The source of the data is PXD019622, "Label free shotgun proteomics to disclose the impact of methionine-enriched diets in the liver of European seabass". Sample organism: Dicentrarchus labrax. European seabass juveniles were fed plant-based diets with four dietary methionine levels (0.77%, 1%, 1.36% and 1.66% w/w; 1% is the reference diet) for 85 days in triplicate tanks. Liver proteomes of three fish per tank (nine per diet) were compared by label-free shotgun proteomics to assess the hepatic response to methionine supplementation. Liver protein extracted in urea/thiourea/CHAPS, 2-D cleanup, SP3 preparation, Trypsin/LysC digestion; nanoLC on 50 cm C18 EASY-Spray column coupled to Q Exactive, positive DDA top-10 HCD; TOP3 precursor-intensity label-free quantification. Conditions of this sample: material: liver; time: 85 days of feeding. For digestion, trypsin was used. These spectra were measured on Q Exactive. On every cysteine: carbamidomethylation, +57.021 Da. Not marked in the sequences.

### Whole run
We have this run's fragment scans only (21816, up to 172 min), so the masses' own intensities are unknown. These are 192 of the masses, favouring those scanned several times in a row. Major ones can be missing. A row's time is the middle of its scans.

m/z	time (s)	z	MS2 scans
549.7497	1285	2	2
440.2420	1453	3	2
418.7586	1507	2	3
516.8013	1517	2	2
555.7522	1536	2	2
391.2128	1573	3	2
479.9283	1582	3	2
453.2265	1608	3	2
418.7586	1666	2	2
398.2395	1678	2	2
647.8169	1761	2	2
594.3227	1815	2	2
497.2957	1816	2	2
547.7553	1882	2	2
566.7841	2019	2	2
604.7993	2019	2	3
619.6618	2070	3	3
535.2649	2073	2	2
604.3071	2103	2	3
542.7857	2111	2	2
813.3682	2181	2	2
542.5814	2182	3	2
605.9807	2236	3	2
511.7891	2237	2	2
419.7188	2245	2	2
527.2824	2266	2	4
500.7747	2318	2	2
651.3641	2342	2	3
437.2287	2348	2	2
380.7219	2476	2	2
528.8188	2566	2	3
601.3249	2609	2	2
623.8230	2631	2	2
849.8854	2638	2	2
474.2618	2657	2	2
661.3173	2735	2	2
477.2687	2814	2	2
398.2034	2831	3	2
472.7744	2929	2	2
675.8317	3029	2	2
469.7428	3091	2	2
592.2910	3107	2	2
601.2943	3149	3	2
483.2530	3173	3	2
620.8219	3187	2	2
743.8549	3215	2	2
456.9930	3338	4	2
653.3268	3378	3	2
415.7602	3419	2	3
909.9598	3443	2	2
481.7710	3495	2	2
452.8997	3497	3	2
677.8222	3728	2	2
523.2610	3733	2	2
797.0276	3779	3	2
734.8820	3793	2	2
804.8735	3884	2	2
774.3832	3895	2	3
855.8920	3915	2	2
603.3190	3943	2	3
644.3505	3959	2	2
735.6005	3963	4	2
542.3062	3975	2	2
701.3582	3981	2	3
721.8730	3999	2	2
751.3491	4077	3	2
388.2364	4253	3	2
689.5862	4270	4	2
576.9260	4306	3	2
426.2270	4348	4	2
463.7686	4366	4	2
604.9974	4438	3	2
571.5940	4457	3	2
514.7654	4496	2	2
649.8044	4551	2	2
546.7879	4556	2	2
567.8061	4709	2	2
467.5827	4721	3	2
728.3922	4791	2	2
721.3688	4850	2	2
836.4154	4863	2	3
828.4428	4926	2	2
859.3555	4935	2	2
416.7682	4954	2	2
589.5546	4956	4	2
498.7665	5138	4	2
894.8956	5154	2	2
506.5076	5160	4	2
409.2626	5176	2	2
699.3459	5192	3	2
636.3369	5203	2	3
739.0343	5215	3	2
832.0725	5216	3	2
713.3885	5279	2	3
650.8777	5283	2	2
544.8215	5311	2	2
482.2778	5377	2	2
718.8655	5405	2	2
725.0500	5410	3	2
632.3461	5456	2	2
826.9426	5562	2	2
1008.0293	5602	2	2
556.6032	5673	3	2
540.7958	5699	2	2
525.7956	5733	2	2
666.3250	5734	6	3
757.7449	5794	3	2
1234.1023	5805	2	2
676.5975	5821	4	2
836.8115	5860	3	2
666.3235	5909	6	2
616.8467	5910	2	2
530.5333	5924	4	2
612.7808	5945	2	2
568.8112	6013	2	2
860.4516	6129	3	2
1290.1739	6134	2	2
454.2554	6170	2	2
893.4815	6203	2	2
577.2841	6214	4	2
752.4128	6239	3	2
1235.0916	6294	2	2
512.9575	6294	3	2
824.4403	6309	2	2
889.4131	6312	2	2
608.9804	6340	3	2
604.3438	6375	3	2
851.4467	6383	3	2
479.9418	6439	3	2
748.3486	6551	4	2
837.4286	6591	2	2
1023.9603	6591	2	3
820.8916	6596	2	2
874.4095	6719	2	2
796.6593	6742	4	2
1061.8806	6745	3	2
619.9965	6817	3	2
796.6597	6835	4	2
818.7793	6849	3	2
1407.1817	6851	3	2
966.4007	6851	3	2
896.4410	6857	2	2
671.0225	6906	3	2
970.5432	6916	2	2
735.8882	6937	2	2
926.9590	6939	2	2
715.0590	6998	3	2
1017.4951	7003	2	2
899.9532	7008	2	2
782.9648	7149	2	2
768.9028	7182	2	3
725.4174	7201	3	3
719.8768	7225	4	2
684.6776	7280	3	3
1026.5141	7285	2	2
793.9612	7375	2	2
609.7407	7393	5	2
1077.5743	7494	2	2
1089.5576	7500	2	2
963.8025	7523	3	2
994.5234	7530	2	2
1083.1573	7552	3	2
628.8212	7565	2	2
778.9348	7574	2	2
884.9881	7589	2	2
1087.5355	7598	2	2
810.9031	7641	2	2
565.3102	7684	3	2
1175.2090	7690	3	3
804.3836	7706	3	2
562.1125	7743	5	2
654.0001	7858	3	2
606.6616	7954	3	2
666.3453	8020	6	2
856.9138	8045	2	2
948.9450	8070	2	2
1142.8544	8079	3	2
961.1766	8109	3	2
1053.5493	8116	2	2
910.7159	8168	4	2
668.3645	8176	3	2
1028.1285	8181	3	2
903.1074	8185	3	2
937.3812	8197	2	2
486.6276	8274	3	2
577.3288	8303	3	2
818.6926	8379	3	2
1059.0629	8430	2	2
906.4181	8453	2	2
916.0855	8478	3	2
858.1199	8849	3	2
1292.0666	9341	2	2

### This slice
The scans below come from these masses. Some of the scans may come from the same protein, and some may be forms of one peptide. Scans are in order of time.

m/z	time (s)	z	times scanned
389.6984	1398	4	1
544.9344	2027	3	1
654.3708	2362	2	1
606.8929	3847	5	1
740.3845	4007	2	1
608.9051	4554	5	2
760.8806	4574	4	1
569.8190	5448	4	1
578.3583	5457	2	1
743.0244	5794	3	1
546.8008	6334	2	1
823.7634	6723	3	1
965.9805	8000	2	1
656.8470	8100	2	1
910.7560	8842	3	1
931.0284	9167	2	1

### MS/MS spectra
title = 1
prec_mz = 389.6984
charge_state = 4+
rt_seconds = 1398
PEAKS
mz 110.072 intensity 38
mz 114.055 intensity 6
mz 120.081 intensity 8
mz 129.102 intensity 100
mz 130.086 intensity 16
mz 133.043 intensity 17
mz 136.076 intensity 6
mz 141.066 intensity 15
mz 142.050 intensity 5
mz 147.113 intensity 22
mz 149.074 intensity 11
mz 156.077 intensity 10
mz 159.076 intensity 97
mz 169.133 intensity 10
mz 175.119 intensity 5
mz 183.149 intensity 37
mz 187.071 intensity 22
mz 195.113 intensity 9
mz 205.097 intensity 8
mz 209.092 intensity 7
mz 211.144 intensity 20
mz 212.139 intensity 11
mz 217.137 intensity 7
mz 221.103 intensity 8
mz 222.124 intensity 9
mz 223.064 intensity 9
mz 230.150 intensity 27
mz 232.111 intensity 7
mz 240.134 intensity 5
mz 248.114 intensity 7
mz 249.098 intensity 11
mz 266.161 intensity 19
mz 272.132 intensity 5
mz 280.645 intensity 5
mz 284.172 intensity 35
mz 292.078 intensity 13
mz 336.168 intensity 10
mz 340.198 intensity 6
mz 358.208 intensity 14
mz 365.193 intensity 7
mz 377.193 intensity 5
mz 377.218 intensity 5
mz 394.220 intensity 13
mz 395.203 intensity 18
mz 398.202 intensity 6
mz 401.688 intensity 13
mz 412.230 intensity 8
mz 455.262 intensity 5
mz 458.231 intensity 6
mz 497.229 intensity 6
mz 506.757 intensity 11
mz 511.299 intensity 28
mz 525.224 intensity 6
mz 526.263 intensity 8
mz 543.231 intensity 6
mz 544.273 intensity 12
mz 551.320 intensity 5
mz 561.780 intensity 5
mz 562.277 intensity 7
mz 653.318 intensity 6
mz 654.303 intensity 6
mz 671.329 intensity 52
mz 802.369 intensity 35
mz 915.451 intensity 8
Interpreted peaks: 110.072: imm(H), 129.102: y1-H2O+, 130.086: y1-NH3+, 133.043: imm(C(cam)), 147.113: y1+, 159.076: a2+, 183.149: internal PL-CO, 187.071: b2+, 211.144: internal PL, 212.139: internal TK-H2O, 230.150: internal TK, 266.161: y2-H2O+, 284.172: y2+, 292.078: internal MC, 336.168: y5++, 340.198: internal TKQ-H2O, 358.208: internal TKQ, 365.193: internal VQH, 394.220: y3-H2O+, 395.203: y3-NH3+, 398.202: b4-H2O+, 401.688: y6++, 412.230: y3+, 455.262: internal TKQP, 458.231: y7++, 506.757: y8++, 511.299: y4+, 525.224: internal CVQH, 526.263: b5-H2O+, 544.273: b5+, 562.277: y9-NH3++, 654.303: y5-NH3+, 671.329: y5+, 802.369: y6+, 915.451: y7+
Peptide matches:
  DATKQPLMCVQHK - 99%
Protein: Carboxylesterase 2b (ces2b, A0A8P4GEB0)

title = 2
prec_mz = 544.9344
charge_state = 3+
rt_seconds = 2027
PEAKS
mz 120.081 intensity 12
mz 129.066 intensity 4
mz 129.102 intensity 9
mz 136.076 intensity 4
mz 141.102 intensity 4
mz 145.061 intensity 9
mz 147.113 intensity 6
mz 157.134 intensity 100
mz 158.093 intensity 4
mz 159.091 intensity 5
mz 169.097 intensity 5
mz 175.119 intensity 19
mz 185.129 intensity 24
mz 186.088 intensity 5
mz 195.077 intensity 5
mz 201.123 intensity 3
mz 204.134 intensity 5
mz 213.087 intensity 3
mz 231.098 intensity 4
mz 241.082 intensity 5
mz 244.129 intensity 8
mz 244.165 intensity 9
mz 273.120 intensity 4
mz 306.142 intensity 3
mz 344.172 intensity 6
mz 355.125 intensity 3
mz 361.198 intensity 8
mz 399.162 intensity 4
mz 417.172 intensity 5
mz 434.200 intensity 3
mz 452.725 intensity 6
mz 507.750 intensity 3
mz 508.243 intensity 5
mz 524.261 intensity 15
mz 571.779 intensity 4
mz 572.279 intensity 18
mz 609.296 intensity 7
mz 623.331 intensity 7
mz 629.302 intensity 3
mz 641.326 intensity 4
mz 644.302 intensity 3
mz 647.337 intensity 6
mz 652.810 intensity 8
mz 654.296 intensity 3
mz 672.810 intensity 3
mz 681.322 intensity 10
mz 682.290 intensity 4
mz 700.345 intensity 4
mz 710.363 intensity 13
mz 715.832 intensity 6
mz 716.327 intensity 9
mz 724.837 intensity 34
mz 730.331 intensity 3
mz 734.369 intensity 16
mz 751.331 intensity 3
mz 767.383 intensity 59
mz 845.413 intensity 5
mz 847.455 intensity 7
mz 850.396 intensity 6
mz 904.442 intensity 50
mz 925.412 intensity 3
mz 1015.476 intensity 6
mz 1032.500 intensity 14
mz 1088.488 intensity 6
Interpreted peaks: 136.076: imm(Y), 145.061: internal SG, 157.134: a2+, 158.093: y1-NH3+, 159.091: imm(W), 175.119: y1+, 185.129: b2+, 186.088: internal GQ, 201.123: internal LS, 244.129: internal GSV, 244.165: a3+, 273.120: internal SGQ, 344.172: y2-NH3+, 361.198: y2+, 452.725: y7++, 507.750: y8-H2O++, 508.243: y8-NH3++, 524.261: y3+, 571.779: y9-H2O++, 609.296: y10++, 623.331: y4+, 644.302: y11-NH3++, 652.810: y11++, 672.810: y12-NH3++, 681.322: y12++, 710.363: y5+, 715.832: y13-H2O++, 716.327: y13-NH3++, 724.837: y13++, 767.383: y6+, 904.442: y7+, 1015.476: y8-NH3+, 1032.500: y8+
Peptide matches:
  ALSGSGQQHGSVYWR - 99%
Protein: Xylulose kinase (xylb, A0A8C4E9E2)

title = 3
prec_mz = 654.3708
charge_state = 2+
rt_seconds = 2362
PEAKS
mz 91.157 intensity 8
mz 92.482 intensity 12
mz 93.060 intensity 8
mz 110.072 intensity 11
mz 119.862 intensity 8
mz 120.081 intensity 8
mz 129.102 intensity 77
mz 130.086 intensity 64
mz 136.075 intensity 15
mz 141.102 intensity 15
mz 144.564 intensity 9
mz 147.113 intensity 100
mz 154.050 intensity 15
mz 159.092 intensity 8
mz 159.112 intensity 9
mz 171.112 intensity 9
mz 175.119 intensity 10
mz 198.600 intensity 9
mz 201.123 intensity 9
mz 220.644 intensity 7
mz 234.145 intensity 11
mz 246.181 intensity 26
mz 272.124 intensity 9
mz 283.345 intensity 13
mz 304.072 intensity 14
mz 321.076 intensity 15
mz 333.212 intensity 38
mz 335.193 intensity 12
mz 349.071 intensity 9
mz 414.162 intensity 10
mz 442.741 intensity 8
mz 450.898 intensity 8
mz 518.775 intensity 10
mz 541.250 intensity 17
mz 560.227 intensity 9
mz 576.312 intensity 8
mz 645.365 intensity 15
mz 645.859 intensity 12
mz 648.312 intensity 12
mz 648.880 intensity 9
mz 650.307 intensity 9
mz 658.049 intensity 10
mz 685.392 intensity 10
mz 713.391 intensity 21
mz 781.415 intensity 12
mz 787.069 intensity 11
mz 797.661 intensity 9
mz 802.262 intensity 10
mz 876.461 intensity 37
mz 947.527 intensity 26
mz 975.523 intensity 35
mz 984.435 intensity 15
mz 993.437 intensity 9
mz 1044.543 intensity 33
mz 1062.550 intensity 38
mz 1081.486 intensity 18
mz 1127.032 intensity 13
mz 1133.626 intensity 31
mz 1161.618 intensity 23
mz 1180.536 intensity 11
Interpreted peaks: 129.102: y1-H2O+, 130.086: y1-NH3+, 136.075: imm(Y), 147.113: y1+, 171.112: b2+, 201.123: internal SL, 246.181: y2+, 333.212: y3+, 645.365: prec-H2O++, 645.859: prec-NH3++, 685.392: a7+, 713.391: b7+, 781.415: y7+, 876.461: b8+, 947.527: a9+, 975.523: b9+, 1044.543: b10-H2O+, 1062.550: b10+, 1133.626: a11+, 1161.618: b11+
Peptide matches:
  LGSLRGEYVSVK - 99%
Protein: Carboxylesterase 2b (ces2b, A0A8P4GEB0)

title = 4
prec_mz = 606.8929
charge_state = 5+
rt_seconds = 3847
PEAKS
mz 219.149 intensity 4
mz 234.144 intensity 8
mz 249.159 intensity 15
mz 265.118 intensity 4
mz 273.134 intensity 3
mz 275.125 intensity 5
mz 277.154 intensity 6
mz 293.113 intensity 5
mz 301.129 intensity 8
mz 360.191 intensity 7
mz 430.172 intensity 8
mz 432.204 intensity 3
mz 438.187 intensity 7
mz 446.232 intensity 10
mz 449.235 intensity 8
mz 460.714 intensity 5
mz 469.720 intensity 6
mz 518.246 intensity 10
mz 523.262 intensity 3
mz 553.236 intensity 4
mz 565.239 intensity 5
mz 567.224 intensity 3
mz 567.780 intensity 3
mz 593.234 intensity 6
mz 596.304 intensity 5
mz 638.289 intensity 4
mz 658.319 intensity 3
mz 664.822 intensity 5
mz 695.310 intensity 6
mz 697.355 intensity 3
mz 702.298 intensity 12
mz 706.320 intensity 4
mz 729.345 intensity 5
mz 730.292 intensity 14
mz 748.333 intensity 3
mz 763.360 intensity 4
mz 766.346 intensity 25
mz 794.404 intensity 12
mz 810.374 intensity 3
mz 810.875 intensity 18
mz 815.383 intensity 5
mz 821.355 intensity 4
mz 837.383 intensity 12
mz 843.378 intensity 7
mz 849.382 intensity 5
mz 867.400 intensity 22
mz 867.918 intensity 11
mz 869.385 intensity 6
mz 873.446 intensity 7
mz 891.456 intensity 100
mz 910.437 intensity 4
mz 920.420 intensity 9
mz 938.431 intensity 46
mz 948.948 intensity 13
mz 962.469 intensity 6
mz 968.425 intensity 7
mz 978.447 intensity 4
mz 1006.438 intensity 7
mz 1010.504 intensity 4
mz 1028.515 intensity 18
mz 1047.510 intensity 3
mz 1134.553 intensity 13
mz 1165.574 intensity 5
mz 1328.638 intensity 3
Interpreted peaks: 234.144: y2+, 249.159: internal YL-CO, 265.118: internal YE-CO, 273.134: internal YH-CO, 275.125: internal HH, 277.154: internal YL, 293.113: internal YE, 301.129: internal YH, 360.191: internal PVY, 430.172: internal EYH, 432.204: y4-NH3+, 438.187: internal YHH, 446.232: y8++, 449.235: y4+, 460.714: b10-H2O++, 469.720: b10++, 518.246: b11++, 523.262: b5+, 567.780: b12++, 593.234: internal YEYH, 596.304: y5+, 658.319: internal PPTFSQ, 664.822: y11++, 697.355: y6+, 729.345: y12++, 794.404: y7+, 810.374: b8+, 810.875: y13++, 849.382: b9-H2O+, 867.400: b9+, 873.446: y8-H2O+, 891.456: y8+, 910.437: a10+, 920.420: b10-H2O+, 938.431: b10+, 948.948: y15++, 1010.504: y9-H2O+, 1028.515: y9+, 1134.553: b12+, 1165.574: y10+, 1328.638: y11+
Peptide matches:
  TANVHTDAGAPVYLYEYHHPPTFSQSK - 99%
Protein: Carboxylesterase 2b (ces2b, A0A8P4GEB0)

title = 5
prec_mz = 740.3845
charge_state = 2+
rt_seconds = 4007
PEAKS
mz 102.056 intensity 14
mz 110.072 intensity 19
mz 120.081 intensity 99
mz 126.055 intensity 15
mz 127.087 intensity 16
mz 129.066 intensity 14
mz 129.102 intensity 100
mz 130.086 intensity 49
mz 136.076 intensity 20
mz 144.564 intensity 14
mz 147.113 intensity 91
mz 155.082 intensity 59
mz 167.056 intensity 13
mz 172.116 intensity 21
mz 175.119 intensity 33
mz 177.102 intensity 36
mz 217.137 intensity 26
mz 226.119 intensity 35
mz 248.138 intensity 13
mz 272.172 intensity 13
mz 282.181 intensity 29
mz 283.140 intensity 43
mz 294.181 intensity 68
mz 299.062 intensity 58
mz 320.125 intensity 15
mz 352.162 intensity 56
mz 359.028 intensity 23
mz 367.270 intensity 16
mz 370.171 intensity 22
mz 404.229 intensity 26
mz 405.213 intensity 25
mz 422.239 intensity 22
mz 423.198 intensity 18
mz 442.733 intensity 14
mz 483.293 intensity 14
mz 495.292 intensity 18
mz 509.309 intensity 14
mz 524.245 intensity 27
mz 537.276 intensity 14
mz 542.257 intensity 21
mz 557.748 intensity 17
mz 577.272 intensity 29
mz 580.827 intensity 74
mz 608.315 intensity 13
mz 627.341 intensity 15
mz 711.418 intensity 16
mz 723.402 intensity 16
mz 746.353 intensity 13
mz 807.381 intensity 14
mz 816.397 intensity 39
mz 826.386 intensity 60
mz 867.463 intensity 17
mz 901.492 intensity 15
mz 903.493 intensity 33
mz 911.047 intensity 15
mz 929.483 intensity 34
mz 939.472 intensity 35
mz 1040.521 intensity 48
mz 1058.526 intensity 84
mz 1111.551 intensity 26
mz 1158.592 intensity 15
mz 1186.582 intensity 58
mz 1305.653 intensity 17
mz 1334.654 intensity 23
Interpreted peaks: 102.056: imm(E), 120.081: imm(F), 129.102: y1-H2O+, 130.086: y1-NH3+, 147.113: y1+, 177.102: a2+, 294.181: y2+, 320.125: b3+, 404.229: y3-H2O+, 405.213: y3-NH3+, 422.239: y3+, 577.272: b5+, 580.827: y10++, 816.397: b8+, 901.492: a9+, 903.493: y8+, 929.483: b9+, 1040.521: b10-H2O+, 1058.526: b10+, 1158.592: a11+, 1186.582: b11+
Peptide matches:
  GFDTRPAALEQFK - 99%
Protein: NAD(P) transhydrogenase, mitochondrial (A0A8C4EZ45)

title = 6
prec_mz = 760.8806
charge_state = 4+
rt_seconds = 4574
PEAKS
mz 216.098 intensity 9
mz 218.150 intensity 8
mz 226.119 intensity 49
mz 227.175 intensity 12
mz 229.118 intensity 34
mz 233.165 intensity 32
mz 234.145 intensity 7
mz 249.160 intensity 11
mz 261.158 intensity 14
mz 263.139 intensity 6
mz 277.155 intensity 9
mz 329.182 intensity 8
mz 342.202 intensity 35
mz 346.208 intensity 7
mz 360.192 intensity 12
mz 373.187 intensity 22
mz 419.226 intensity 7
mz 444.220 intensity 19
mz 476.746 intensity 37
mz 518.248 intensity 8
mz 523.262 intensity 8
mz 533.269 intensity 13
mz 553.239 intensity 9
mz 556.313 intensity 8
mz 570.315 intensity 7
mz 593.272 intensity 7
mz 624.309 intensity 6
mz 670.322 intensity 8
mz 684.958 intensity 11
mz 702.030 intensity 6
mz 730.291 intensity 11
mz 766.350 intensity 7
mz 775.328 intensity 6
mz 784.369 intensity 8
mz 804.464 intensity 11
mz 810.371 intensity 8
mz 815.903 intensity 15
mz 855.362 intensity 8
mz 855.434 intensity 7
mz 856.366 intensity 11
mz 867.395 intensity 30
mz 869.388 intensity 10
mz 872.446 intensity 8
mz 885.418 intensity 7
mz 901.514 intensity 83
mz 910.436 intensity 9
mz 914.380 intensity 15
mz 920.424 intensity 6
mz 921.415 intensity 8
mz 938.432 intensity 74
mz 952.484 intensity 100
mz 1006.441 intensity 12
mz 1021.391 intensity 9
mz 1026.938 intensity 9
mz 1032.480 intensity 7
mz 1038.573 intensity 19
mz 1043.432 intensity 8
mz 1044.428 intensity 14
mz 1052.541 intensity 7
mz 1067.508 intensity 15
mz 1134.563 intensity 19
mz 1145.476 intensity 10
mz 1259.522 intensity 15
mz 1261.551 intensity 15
Interpreted peaks: 218.150: y2+, 226.119: internal GAP, 329.182: y3-NH3+, 346.208: y3+, 360.192: internal PVY, 518.248: b11++, 523.262: b5+, 556.313: internal PPTFI, 624.309: b6+, 804.464: y7+, 810.371: b8+, 815.903: y13++, 867.395: b9+, 872.446: y14++, 901.514: y8+, 910.436: a10+, 920.424: b10-H2O+, 938.432: b10+, 1038.573: y9+, 1134.563: b12+
Peptide matches:
  TANVHTDAGAPVYLYEYHHPPTFIQAK - 99%
Protein: Carboxylesterase 2b (ces2b, A0A8P4GEB0)
Another precursor seems to contribute: IIPQFMCQGGDFTNHNGTGGK/3 at m/z 760.35, with 227.175: b2+, 261.158: y3+, 419.226: y5+, 533.269: y6+, 670.322: y7+, 784.369: y8+, 885.418: y9+, 1032.480: y10+, 1261.551: y13+

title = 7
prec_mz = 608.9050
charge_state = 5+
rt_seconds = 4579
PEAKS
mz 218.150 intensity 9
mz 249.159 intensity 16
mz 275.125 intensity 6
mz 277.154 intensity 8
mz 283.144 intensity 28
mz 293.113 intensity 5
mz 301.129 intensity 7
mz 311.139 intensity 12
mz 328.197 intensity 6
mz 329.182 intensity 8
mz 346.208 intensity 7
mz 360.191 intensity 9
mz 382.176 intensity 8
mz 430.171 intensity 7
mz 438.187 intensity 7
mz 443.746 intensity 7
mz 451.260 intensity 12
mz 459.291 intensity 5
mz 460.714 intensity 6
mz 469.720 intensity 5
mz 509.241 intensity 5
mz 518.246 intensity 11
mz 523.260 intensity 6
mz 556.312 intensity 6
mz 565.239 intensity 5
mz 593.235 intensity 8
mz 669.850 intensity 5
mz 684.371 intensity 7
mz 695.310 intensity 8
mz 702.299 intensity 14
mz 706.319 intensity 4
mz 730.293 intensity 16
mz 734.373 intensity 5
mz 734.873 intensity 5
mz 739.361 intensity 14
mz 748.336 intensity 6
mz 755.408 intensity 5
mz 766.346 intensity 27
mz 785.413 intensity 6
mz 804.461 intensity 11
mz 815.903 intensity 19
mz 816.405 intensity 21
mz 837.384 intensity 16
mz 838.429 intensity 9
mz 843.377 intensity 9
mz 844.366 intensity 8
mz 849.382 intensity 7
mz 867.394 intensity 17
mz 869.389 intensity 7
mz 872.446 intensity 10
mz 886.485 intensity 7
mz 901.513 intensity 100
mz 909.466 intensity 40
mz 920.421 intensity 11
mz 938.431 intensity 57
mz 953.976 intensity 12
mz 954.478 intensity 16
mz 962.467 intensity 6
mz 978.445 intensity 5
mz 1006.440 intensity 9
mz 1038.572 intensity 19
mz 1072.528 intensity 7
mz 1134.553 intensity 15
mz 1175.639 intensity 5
The same neutral mass as scan 6, at another charge and at about the same time. Recurring here: scan 6's b12+, y2+, y3+, y7+, y8+, y9+, y13++ and y14++.
Interpreted peaks: 218.150: y2+, 249.159: internal YL-CO, 275.125: internal HH, 277.154: internal YL, 293.113: internal YE, 301.129: internal YH, 328.197: y3-H2O+, 329.182: y3-NH3+, 346.208: y3+, 360.191: internal PVY, 430.171: internal EYH, 438.187: internal YHH, 451.260: y8++, 459.291: y4+, 460.714: b10-H2O++, 469.720: b10++, 509.241: b11-H2O++, 518.246: b11++, 523.260: b5+, 556.312: internal PPTFI, 593.235: internal YEYH, 669.850: y11++, 684.371: internal PPTFIQ, 734.373: y12++, 734.873: y12++ 13C, 804.461: y7+, 815.903: y13++, 816.405: y13++ 13C, 849.382: b9-H2O+, 867.394: b9+, 872.446: y14++, 901.513: y8+, 920.421: b10-H2O+, 938.431: b10+, 953.976: y15++, 954.478: y15++ 13C, 1038.572: y9+, 1134.553: b12+, 1175.639: y10+
Peptide matches:
  TANVHTDAGAPVYLYEYHHPPTFIQAK - 99%
Protein: Carboxylesterase 2b (ces2b, A0A8P4GEB0)

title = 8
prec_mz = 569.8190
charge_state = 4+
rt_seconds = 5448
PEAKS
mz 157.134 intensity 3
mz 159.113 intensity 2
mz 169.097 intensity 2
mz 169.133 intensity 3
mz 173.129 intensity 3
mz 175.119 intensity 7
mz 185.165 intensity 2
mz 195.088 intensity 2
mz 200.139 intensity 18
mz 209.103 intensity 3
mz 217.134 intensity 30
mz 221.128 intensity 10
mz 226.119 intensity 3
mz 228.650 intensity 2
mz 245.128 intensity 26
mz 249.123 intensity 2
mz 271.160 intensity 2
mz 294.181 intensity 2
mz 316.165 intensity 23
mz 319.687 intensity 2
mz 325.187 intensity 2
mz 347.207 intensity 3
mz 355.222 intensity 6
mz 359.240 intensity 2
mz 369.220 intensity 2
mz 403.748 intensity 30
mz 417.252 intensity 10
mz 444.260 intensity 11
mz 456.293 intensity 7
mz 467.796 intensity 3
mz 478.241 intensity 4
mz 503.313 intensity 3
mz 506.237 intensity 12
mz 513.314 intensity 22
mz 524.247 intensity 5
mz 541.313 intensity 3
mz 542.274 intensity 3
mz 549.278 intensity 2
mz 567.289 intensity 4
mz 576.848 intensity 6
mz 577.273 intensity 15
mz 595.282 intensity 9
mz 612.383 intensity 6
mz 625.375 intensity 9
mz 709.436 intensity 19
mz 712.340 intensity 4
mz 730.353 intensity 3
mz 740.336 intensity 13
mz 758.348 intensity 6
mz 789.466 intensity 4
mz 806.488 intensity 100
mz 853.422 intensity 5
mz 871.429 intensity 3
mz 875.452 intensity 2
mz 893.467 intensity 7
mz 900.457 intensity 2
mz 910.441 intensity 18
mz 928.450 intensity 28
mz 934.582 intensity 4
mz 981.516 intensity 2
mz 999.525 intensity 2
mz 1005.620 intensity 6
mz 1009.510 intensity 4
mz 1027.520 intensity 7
Interpreted peaks: 169.097: internal PA, 175.119: y1+, 200.139: internal AK, 209.103: internal HA, 217.134: internal PF-CO, 226.119: internal GPA, 228.650: y4++, 245.128: internal PF, 294.181: internal PPV, 316.165: internal PFA, 325.187: internal VGPA, 347.207: internal FAK, 355.222: y7++, 359.240: y3+, 403.748: y8++, 417.252: y12+++, 444.260: internal PFAK, 456.293: y4+, 467.796: y9++, 503.313: y10++, 506.237: b5-H2O+, 513.314: y5+, 524.247: b5+, 541.313: internal PFAKP, 567.289: a6+, 576.848: y11++, 577.273: b6-H2O+, 595.282: b6+, 612.383: y6+, 625.375: y12++, 709.436: y7+, 730.353: a7+, 740.336: b7-H2O+, 758.348: b7+, 789.466: y8-NH3+, 806.488: y8+, 853.422: b8-H2O+, 871.429: b8+, 900.457: a9+, 910.441: b9-H2O+, 928.450: b9+, 934.582: y9+, 999.525: a10+, 1005.620: y10+, 1009.510: b10-H2O+, 1027.520: b10+
Peptide matches:
  ETGVHAYLGVPFAKPPVGPALR - 99%
Protein: Carboxylesterase 2b (ces2b, A0A8P4GEB0)

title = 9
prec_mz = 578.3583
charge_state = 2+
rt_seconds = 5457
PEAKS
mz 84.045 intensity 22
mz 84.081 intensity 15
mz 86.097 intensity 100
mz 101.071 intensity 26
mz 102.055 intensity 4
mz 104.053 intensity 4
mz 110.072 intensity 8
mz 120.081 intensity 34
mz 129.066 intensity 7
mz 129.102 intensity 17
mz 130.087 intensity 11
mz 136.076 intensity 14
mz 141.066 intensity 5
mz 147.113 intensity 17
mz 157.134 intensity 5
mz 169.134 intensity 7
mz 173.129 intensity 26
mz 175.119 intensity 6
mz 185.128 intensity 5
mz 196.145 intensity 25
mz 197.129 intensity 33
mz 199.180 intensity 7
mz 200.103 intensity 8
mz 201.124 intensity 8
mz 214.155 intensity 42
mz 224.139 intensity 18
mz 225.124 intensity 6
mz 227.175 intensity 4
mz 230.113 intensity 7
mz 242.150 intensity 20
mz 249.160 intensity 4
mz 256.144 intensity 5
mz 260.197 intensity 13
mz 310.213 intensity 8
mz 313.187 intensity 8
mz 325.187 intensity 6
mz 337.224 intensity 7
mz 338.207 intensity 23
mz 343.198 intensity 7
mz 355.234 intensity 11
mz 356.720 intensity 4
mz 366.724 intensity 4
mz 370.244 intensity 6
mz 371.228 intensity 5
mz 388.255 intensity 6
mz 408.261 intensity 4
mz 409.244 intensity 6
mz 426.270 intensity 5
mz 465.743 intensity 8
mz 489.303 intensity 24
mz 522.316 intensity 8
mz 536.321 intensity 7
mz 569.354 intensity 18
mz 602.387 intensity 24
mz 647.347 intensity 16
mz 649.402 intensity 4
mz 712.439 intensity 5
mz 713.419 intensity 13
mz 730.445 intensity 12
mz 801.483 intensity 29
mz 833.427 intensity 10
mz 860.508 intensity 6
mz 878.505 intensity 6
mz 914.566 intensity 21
Interpreted peaks: 84.045: imm(Q-NH3), 84.081: imm(K-NH3), 86.097: imm(L/I), 101.071: a1+, 129.102: y1-H2O+, 130.087: y1-NH3+, 147.113: y1+, 157.134: internal LA-CO, 185.128: internal LA, 199.180: internal LL-CO, 200.103: internal AQ, 214.155: a2+, 224.139: b2-H2O+, 225.124: b2-NH3+, 227.175: internal LL, 230.113: internal TQ, 242.150: b2+, 260.197: y2+, 313.187: internal LAQ, 325.187: internal QLT-H2O, 337.224: b3-H2O+, 338.207: b3-NH3+, 343.198: internal QLT, 355.234: b3+, 356.720: y6-H2O++, 370.244: y3-H2O+, 371.228: y3-NH3+, 388.255: y3+, 408.261: b4-H2O+, 409.244: b4-NH3+, 426.270: b4+, 489.303: y4+, 536.321: b5-H2O+, 569.354: prec-H2O++, 602.387: y5+, 649.402: b6-H2O+, 712.439: y6-H2O+, 713.419: y6-NH3+, 730.445: y6+, 801.483: y7+, 878.505: b8-H2O+, 914.566: y8+
Peptide matches:
  QLLAQLTQLK - 99%
Protein: Uncharacterized protein (myg1, A0A8C4F4U6)

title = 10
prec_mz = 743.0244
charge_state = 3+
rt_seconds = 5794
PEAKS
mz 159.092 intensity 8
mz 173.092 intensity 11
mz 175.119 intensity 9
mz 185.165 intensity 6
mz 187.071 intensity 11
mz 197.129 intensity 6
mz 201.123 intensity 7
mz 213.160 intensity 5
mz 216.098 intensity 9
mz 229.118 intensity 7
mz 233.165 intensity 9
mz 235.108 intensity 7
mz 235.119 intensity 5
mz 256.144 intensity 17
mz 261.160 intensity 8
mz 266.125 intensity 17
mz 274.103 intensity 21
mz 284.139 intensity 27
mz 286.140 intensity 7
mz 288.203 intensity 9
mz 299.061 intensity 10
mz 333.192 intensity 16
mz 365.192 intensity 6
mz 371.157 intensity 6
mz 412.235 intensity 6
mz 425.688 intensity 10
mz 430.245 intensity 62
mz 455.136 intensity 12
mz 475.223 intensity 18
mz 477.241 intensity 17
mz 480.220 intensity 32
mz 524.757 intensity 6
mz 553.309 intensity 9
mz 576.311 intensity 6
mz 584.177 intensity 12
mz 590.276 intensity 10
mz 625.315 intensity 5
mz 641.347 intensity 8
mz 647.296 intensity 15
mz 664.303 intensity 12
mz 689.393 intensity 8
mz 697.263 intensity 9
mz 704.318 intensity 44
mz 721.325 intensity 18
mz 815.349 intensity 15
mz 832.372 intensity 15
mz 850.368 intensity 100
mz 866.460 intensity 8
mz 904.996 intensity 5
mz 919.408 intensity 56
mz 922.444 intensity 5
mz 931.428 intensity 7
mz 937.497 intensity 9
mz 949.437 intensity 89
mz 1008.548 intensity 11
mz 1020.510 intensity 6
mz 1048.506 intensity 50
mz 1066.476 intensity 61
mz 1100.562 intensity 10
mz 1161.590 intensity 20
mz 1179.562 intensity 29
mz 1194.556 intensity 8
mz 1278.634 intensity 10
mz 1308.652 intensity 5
Interpreted peaks: 159.092: imm(W), 185.165: internal VL-CO, 187.071: internal GE, 201.123: internal EV-CO, 213.160: internal VL, 216.098: internal SQ, 229.118: internal EV, 233.165: internal LF-CO, 235.108: internal FS, 256.144: internal PW-CO, 261.160: internal LF, 266.125: b2+, 284.139: internal PW, 286.140: internal GEV, 333.192: y2+, 365.192: b3+, 371.157: internal PSGE, 412.235: y3-H2O+, 425.688: b8++, 430.245: y3+, 475.223: b9++, 480.220: b4+, 524.757: b10++, 590.276: y4+, 647.296: y5+, 664.303: b6+, 704.318: y6+, 721.325: b7+, 815.349: y7-NH3+, 832.372: y7+, 850.368: b8+, 919.408: y8+, 931.428: b9-H2O+, 949.437: b9+, 1020.510: a10+, 1048.506: b10+, 1066.476: y9+, 1161.590: b11+, 1179.562: y10+, 1278.634: y11+, 1308.652: b12+
Peptide matches:
  HQVDPSGEVVLFSQGGCPWK - 99%
Protein: Uncharacterized protein (myg1, A0A8C4F4U6)
Another precursor seems to contribute: TGDIYAAGILSYDK/2 at m/z 743.87, with 274.103: b3+, 625.315: y5+, 866.460: y8+, 937.497: y9+, 1100.562: y10+

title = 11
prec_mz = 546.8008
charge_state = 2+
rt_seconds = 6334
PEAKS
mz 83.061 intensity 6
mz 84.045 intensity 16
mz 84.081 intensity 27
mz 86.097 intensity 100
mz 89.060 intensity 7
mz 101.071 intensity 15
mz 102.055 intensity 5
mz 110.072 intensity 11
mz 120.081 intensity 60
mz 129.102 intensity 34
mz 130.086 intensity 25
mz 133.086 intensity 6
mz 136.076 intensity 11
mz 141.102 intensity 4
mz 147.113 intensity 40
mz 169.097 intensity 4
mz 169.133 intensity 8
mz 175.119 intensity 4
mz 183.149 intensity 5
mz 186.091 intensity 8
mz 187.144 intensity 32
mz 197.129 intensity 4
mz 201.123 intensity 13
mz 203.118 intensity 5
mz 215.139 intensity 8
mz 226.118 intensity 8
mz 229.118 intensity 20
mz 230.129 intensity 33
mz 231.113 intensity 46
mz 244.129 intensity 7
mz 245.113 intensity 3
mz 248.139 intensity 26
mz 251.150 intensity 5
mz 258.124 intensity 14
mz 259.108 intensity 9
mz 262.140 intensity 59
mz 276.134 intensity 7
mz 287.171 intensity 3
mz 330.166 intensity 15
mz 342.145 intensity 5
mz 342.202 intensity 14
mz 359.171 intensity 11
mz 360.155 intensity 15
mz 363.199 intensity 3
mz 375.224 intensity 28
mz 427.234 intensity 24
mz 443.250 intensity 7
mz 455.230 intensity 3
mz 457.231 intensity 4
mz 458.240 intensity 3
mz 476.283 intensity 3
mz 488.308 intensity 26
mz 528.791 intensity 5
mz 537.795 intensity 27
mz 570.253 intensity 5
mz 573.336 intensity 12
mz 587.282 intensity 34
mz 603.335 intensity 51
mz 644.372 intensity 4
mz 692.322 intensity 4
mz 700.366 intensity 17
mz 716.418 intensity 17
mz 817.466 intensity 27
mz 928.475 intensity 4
Interpreted peaks: 84.045: imm(Q-NH3), 84.081: imm(K-NH3), 86.097: imm(L/I), 101.071: a1+, 120.081: imm(F), 129.102: y1-H2O+, 130.086: y1-NH3+, 147.113: y1+, 187.144: internal TI-CO, 197.129: internal TI-H2O, 201.123: internal ID-CO, 215.139: internal TI, 229.118: internal ID, 244.129: y2-H2O+, 245.113: y2-NH3+, 248.139: a2+, 258.124: b2-H2O+, 259.108: b2-NH3+, 262.140: y2+, 276.134: b2+, 330.166: internal TID, 342.202: internal IDL, 359.171: b3-H2O+, 360.155: b3-NH3+, 375.224: y3+, 443.250: internal TIDL, 457.231: internal DLLD, 488.308: y4+, 537.795: prec-H2O++, 587.282: b5-H2O+, 603.335: y5+, 700.366: b6-H2O+, 716.418: y6+, 817.466: y7+, 928.475: b8-H2O+
Peptide matches:
  QFTIDLLDK - 99%
Protein: Carboxylesterase 2b (ces2b, A0A8P4GEB0)

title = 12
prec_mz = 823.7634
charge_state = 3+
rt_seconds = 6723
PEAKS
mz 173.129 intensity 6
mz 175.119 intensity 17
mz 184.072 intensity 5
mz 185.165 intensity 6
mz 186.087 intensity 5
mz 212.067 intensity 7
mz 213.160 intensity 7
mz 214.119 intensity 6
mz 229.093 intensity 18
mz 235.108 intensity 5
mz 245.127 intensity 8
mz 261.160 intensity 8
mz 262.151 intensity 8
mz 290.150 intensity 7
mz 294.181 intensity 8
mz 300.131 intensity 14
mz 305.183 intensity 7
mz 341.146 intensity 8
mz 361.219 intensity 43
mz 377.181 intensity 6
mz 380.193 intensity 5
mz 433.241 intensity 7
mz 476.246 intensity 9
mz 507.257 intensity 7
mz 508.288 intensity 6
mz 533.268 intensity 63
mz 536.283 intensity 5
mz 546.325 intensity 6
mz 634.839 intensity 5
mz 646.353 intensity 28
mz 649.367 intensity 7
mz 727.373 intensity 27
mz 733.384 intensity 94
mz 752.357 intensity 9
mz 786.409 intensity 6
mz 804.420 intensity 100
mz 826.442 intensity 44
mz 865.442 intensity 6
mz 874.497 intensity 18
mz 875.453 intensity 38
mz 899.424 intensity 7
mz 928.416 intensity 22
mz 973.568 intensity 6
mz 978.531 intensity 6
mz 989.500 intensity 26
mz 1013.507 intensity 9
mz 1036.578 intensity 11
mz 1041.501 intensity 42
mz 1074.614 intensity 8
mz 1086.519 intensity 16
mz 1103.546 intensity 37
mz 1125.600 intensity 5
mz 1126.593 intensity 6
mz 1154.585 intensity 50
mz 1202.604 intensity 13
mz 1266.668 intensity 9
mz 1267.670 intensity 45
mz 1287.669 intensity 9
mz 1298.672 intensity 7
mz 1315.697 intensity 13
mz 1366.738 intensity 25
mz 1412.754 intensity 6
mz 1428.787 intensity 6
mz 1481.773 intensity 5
Interpreted peaks: 175.119: y1+, 185.165: internal LV-CO, 186.087: internal NA, 213.160: internal LV, 214.119: internal VN, 229.093: internal NN, 235.108: internal FS, 245.127: y2-NH3+, 262.151: y2+, 290.150: b3+, 300.131: internal NNA, 361.219: y3+, 377.181: b4+, 380.193: internal EHI, 476.246: y4+, 533.268: y5+, 646.353: y6+, 733.384: y7+, 786.409: y8-H2O+, 804.420: y8+, 875.453: y9+, 928.416: b9+, 989.500: y10+, 1013.507: a10+, 1041.501: b10+, 1086.519: y11-NH3+, 1103.546: y11+, 1126.593: a11+, 1154.585: b11+, 1202.604: y12+, 1267.670: b12+, 1298.672: y13-NH3+, 1315.697: y13+, 1366.738: b13+, 1428.787: y14+
Peptide matches:
  AAFSEGVEHIILVNNAASLGDVSR - 99%
Protein: Sepiapterin reductase (A0A8C4FCE9)

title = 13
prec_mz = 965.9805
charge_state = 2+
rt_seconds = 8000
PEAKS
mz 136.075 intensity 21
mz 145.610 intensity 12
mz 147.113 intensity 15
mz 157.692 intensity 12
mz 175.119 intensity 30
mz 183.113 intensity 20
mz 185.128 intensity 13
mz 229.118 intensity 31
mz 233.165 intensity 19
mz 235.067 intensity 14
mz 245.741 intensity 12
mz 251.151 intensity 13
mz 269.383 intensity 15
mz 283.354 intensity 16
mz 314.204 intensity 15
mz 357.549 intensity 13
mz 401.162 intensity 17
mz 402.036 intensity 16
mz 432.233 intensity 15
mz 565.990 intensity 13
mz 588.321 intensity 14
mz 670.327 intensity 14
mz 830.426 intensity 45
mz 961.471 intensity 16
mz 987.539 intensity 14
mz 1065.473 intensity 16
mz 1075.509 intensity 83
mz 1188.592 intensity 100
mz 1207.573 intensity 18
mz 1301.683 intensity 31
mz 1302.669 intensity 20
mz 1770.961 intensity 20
Interpreted peaks: 175.119: y1+, 229.118: b2+, 588.321: y5+, 830.426: y8+, 961.471: y9+, 1075.509: y10+, 1188.592: y11+, 1301.683: y12+
Peptide matches:
  LDAENSIINMGGQWLGGR - 90%
Protein: a variant or close relative of Cytotoxic granule associated RNA binding protein TIA1 (A0A8C4E7I9)

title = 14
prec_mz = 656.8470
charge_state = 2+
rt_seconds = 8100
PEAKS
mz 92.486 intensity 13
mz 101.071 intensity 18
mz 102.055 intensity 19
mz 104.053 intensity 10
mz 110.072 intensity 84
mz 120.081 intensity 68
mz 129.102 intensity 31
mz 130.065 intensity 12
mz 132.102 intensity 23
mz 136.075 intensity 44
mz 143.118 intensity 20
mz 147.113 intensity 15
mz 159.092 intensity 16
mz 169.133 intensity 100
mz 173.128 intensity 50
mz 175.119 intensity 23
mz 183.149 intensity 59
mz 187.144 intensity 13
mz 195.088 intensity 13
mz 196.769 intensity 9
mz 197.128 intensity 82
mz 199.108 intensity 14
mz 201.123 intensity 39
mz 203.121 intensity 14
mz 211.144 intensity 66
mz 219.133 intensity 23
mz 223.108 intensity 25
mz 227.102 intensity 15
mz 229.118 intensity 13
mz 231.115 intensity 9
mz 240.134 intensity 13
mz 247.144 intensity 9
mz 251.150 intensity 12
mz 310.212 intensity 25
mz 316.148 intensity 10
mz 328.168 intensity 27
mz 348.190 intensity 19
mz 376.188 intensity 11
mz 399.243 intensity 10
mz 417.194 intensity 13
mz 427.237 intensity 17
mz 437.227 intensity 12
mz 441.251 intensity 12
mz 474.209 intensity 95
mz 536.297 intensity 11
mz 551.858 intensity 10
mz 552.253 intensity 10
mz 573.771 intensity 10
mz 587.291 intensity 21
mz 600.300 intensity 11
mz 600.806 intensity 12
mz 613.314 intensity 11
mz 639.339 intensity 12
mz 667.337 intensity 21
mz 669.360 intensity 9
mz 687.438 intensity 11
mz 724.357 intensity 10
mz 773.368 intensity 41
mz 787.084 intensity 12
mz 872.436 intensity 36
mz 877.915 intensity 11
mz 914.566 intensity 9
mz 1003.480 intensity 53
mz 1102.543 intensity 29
Interpreted peaks: 104.053: imm(M), 110.072: imm(H), 120.081: imm(F), 159.092: imm(W), 169.133: internal PV-CO, 183.149: a2+, 195.088: internal HG, 197.128: internal PV, 203.121: internal VM-CO, 211.144: b2+, 223.108: y2+, 231.115: internal VM, 251.150: internal IH, 310.212: b3+, 328.168: internal PVM, 417.194: internal MVW, 427.237: internal PVMV, 437.227: internal WIH, 441.251: b4+, 474.209: y5+, 536.297: internal VWIH, 587.291: y6+, 600.300: y11++, 600.806: y11++ 13C, 613.314: internal PVMVW, 773.368: y7+, 872.436: y8+, 1003.480: y9+, 1102.543: y10+
Peptide matches:
  LPVMVWIHGGGF - 99%
Protein: Carboxylesterase 2b (ces2b, A0A8P4GEB0)

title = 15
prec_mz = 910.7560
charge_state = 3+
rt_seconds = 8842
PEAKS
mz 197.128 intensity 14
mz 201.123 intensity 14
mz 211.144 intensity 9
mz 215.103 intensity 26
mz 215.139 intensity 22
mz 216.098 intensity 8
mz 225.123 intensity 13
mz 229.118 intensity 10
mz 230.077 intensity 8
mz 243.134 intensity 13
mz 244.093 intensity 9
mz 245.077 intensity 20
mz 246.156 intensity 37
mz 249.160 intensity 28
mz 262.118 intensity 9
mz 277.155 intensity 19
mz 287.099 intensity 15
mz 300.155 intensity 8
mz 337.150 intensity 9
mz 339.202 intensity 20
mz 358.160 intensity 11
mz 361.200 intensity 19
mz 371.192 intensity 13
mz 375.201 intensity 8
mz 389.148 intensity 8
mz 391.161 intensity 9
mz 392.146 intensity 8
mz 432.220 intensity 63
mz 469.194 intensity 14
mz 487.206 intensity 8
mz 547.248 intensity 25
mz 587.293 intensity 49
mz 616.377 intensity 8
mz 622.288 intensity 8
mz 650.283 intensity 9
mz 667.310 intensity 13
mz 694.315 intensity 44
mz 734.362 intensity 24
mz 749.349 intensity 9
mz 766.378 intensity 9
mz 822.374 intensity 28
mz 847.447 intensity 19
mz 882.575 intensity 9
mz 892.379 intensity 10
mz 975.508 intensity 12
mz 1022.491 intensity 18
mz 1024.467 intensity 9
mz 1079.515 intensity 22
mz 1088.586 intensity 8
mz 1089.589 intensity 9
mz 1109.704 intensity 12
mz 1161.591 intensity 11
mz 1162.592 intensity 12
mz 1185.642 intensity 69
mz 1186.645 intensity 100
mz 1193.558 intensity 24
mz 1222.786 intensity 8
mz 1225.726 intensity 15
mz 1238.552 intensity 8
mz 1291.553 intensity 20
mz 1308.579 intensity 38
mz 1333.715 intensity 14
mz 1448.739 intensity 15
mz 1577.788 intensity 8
Interpreted peaks: 246.156: y2+, 249.160: a2+, 277.155: b2+, 287.099: internal DNG, 300.155: internal DAI, 358.160: internal VEE, 375.201: y3+, 391.161: internal ENF, 432.220: y4+, 547.248: y5+, 650.283: b5-NH3+, 667.310: b5+, 694.315: y6+, 749.349: b6-NH3+, 766.378: b6+, 822.374: y7+, 892.379: y8-NH3+, 1022.491: y9+, 1024.467: b8+, 1079.515: y10+, 1193.558: y11+, 1238.552: b10+, 1291.553: y12-NH3+, 1308.579: y12+
Peptide matches:
  LYENFVEEVDAIDNGISQFDGEAR - 99%
Protein: Uncharacterized protein (myg1, A0A8C4F4U6)
Another precursor seems to contribute: ELEDFPLQLFPEWR/2 at m/z 909.96, with 243.134: b2+, 361.200: y2+, 487.206: b4+, 587.293: y4+, 734.362: y5+, 847.447: y6+, 975.508: y7+, 1088.586: y8+, 1185.642: y9+

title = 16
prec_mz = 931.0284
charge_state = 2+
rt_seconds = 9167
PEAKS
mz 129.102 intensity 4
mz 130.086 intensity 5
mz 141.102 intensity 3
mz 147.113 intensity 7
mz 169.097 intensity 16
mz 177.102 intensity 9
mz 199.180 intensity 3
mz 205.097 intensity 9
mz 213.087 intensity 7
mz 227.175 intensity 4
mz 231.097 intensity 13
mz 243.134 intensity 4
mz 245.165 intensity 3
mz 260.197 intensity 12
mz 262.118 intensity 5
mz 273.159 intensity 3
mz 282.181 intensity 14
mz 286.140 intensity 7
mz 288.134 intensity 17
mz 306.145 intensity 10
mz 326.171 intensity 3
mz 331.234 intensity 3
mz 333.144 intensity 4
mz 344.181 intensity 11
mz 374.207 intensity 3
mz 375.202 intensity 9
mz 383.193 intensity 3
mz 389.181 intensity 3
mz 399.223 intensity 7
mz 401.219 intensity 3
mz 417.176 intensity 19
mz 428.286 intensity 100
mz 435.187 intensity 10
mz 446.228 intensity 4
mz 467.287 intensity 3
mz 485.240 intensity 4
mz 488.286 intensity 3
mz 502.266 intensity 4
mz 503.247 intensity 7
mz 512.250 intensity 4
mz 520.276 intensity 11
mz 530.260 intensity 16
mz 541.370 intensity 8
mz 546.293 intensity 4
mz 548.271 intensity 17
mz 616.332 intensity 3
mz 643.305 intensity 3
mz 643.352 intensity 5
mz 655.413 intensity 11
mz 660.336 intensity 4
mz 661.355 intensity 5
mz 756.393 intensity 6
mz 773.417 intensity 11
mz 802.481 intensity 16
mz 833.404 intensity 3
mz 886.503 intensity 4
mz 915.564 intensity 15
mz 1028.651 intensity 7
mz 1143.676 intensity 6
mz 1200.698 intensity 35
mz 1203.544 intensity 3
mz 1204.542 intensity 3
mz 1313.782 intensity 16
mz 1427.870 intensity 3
Interpreted peaks: 129.102: y1-H2O+, 130.086: y1-NH3+, 141.102: internal PA-CO, 147.113: y1+, 169.097: internal PA, 177.102: a2+, 199.180: internal LI-CO, 205.097: b2+, 213.087: internal TE-H2O, 227.175: internal LI, 231.097: internal TE, 243.134: internal EL, 260.197: y2+, 262.118: internal FN, 282.181: internal IPA, 286.140: internal IGD, 288.134: b3-H2O+, 306.145: b3+, 326.171: internal TEL-H2O, 331.234: y3+, 344.181: internal TEL, 375.202: internal LFN, 399.223: internal LIGD, 417.176: b4-H2O+, 428.286: y4+, 435.187: b4+, 488.286: internal ILFN, 520.276: a5+, 530.260: b5-H2O+, 541.370: y5+, 548.271: b5+, 655.413: y6+, 661.355: b6+, 802.481: y7+, 833.404: b8+, 915.564: y8+, 1028.651: y9+, 1143.676: y10+, 1200.698: y11+, 1313.782: y12+
Peptide matches:
  GFTELIGDILFNIPAIK - 99%
Protein: Carboxylesterase 2b (ces2b, A0A8P4GEB0)

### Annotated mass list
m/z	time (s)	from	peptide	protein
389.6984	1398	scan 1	DATKQPLMCVQHK	ces2b
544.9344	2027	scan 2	ALSGSGQQHGSVYWR	xylb
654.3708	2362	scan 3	LGSLRGEYVSVK	ces2b
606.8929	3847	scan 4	TANVHTDAGAPVYLYEYHHPPTFSQSK	ces2b
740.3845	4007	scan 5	GFDTRPAALEQFK	NAD(P) transhydrogenase, mitochondrial (A0A8C4EZ45)
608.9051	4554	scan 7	TANVHTDAGAPVYLYEYHHPPTFIQAK	ces2b
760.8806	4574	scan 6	TANVHTDAGAPVYLYEYHHPPTFIQAK	ces2b
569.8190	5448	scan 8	ETGVHAYLGVPFAKPPVGPALR	ces2b
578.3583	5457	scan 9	QLLAQLTQLK	myg1
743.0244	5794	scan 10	HQVDPSGEVVLFSQGGCPWK	myg1
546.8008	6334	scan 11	QFTIDLLDK	ces2b
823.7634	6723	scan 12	AAFSEGVEHIILVNNAASLGDVSR	Sepiapterin reductase (A0A8C4FCE9)
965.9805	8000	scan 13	LDAENSIINMGGQWLGGR	a variant or close relative of Cytotoxic granule associated RNA binding protein TIA1 (A0A8C4E7I9)
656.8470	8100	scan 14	LPVMVWIHGGGF	ces2b
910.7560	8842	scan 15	LYENFVEEVDAIDNGISQFDGEAR	myg1
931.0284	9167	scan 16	GFTELIGDILFNIPAIK	ces2b

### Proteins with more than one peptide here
- Scans 1, 3, 4, 6, 7, 8, 11, 14 and 16: 8 peptides of Carboxylesterase 2b (ces2b, A0A8P4GEB0). These scans cover residues 33-44, 47-68, 83-104, 136-147, 402-445 and 949-975 of its 1088 residues.
- Scans 9, 10 and 15: 3 peptides of Uncharacterized protein (myg1, A0A8C4F4U6). These scans cover residues 164-173, 186-209 and 275-294 of its 399 residues.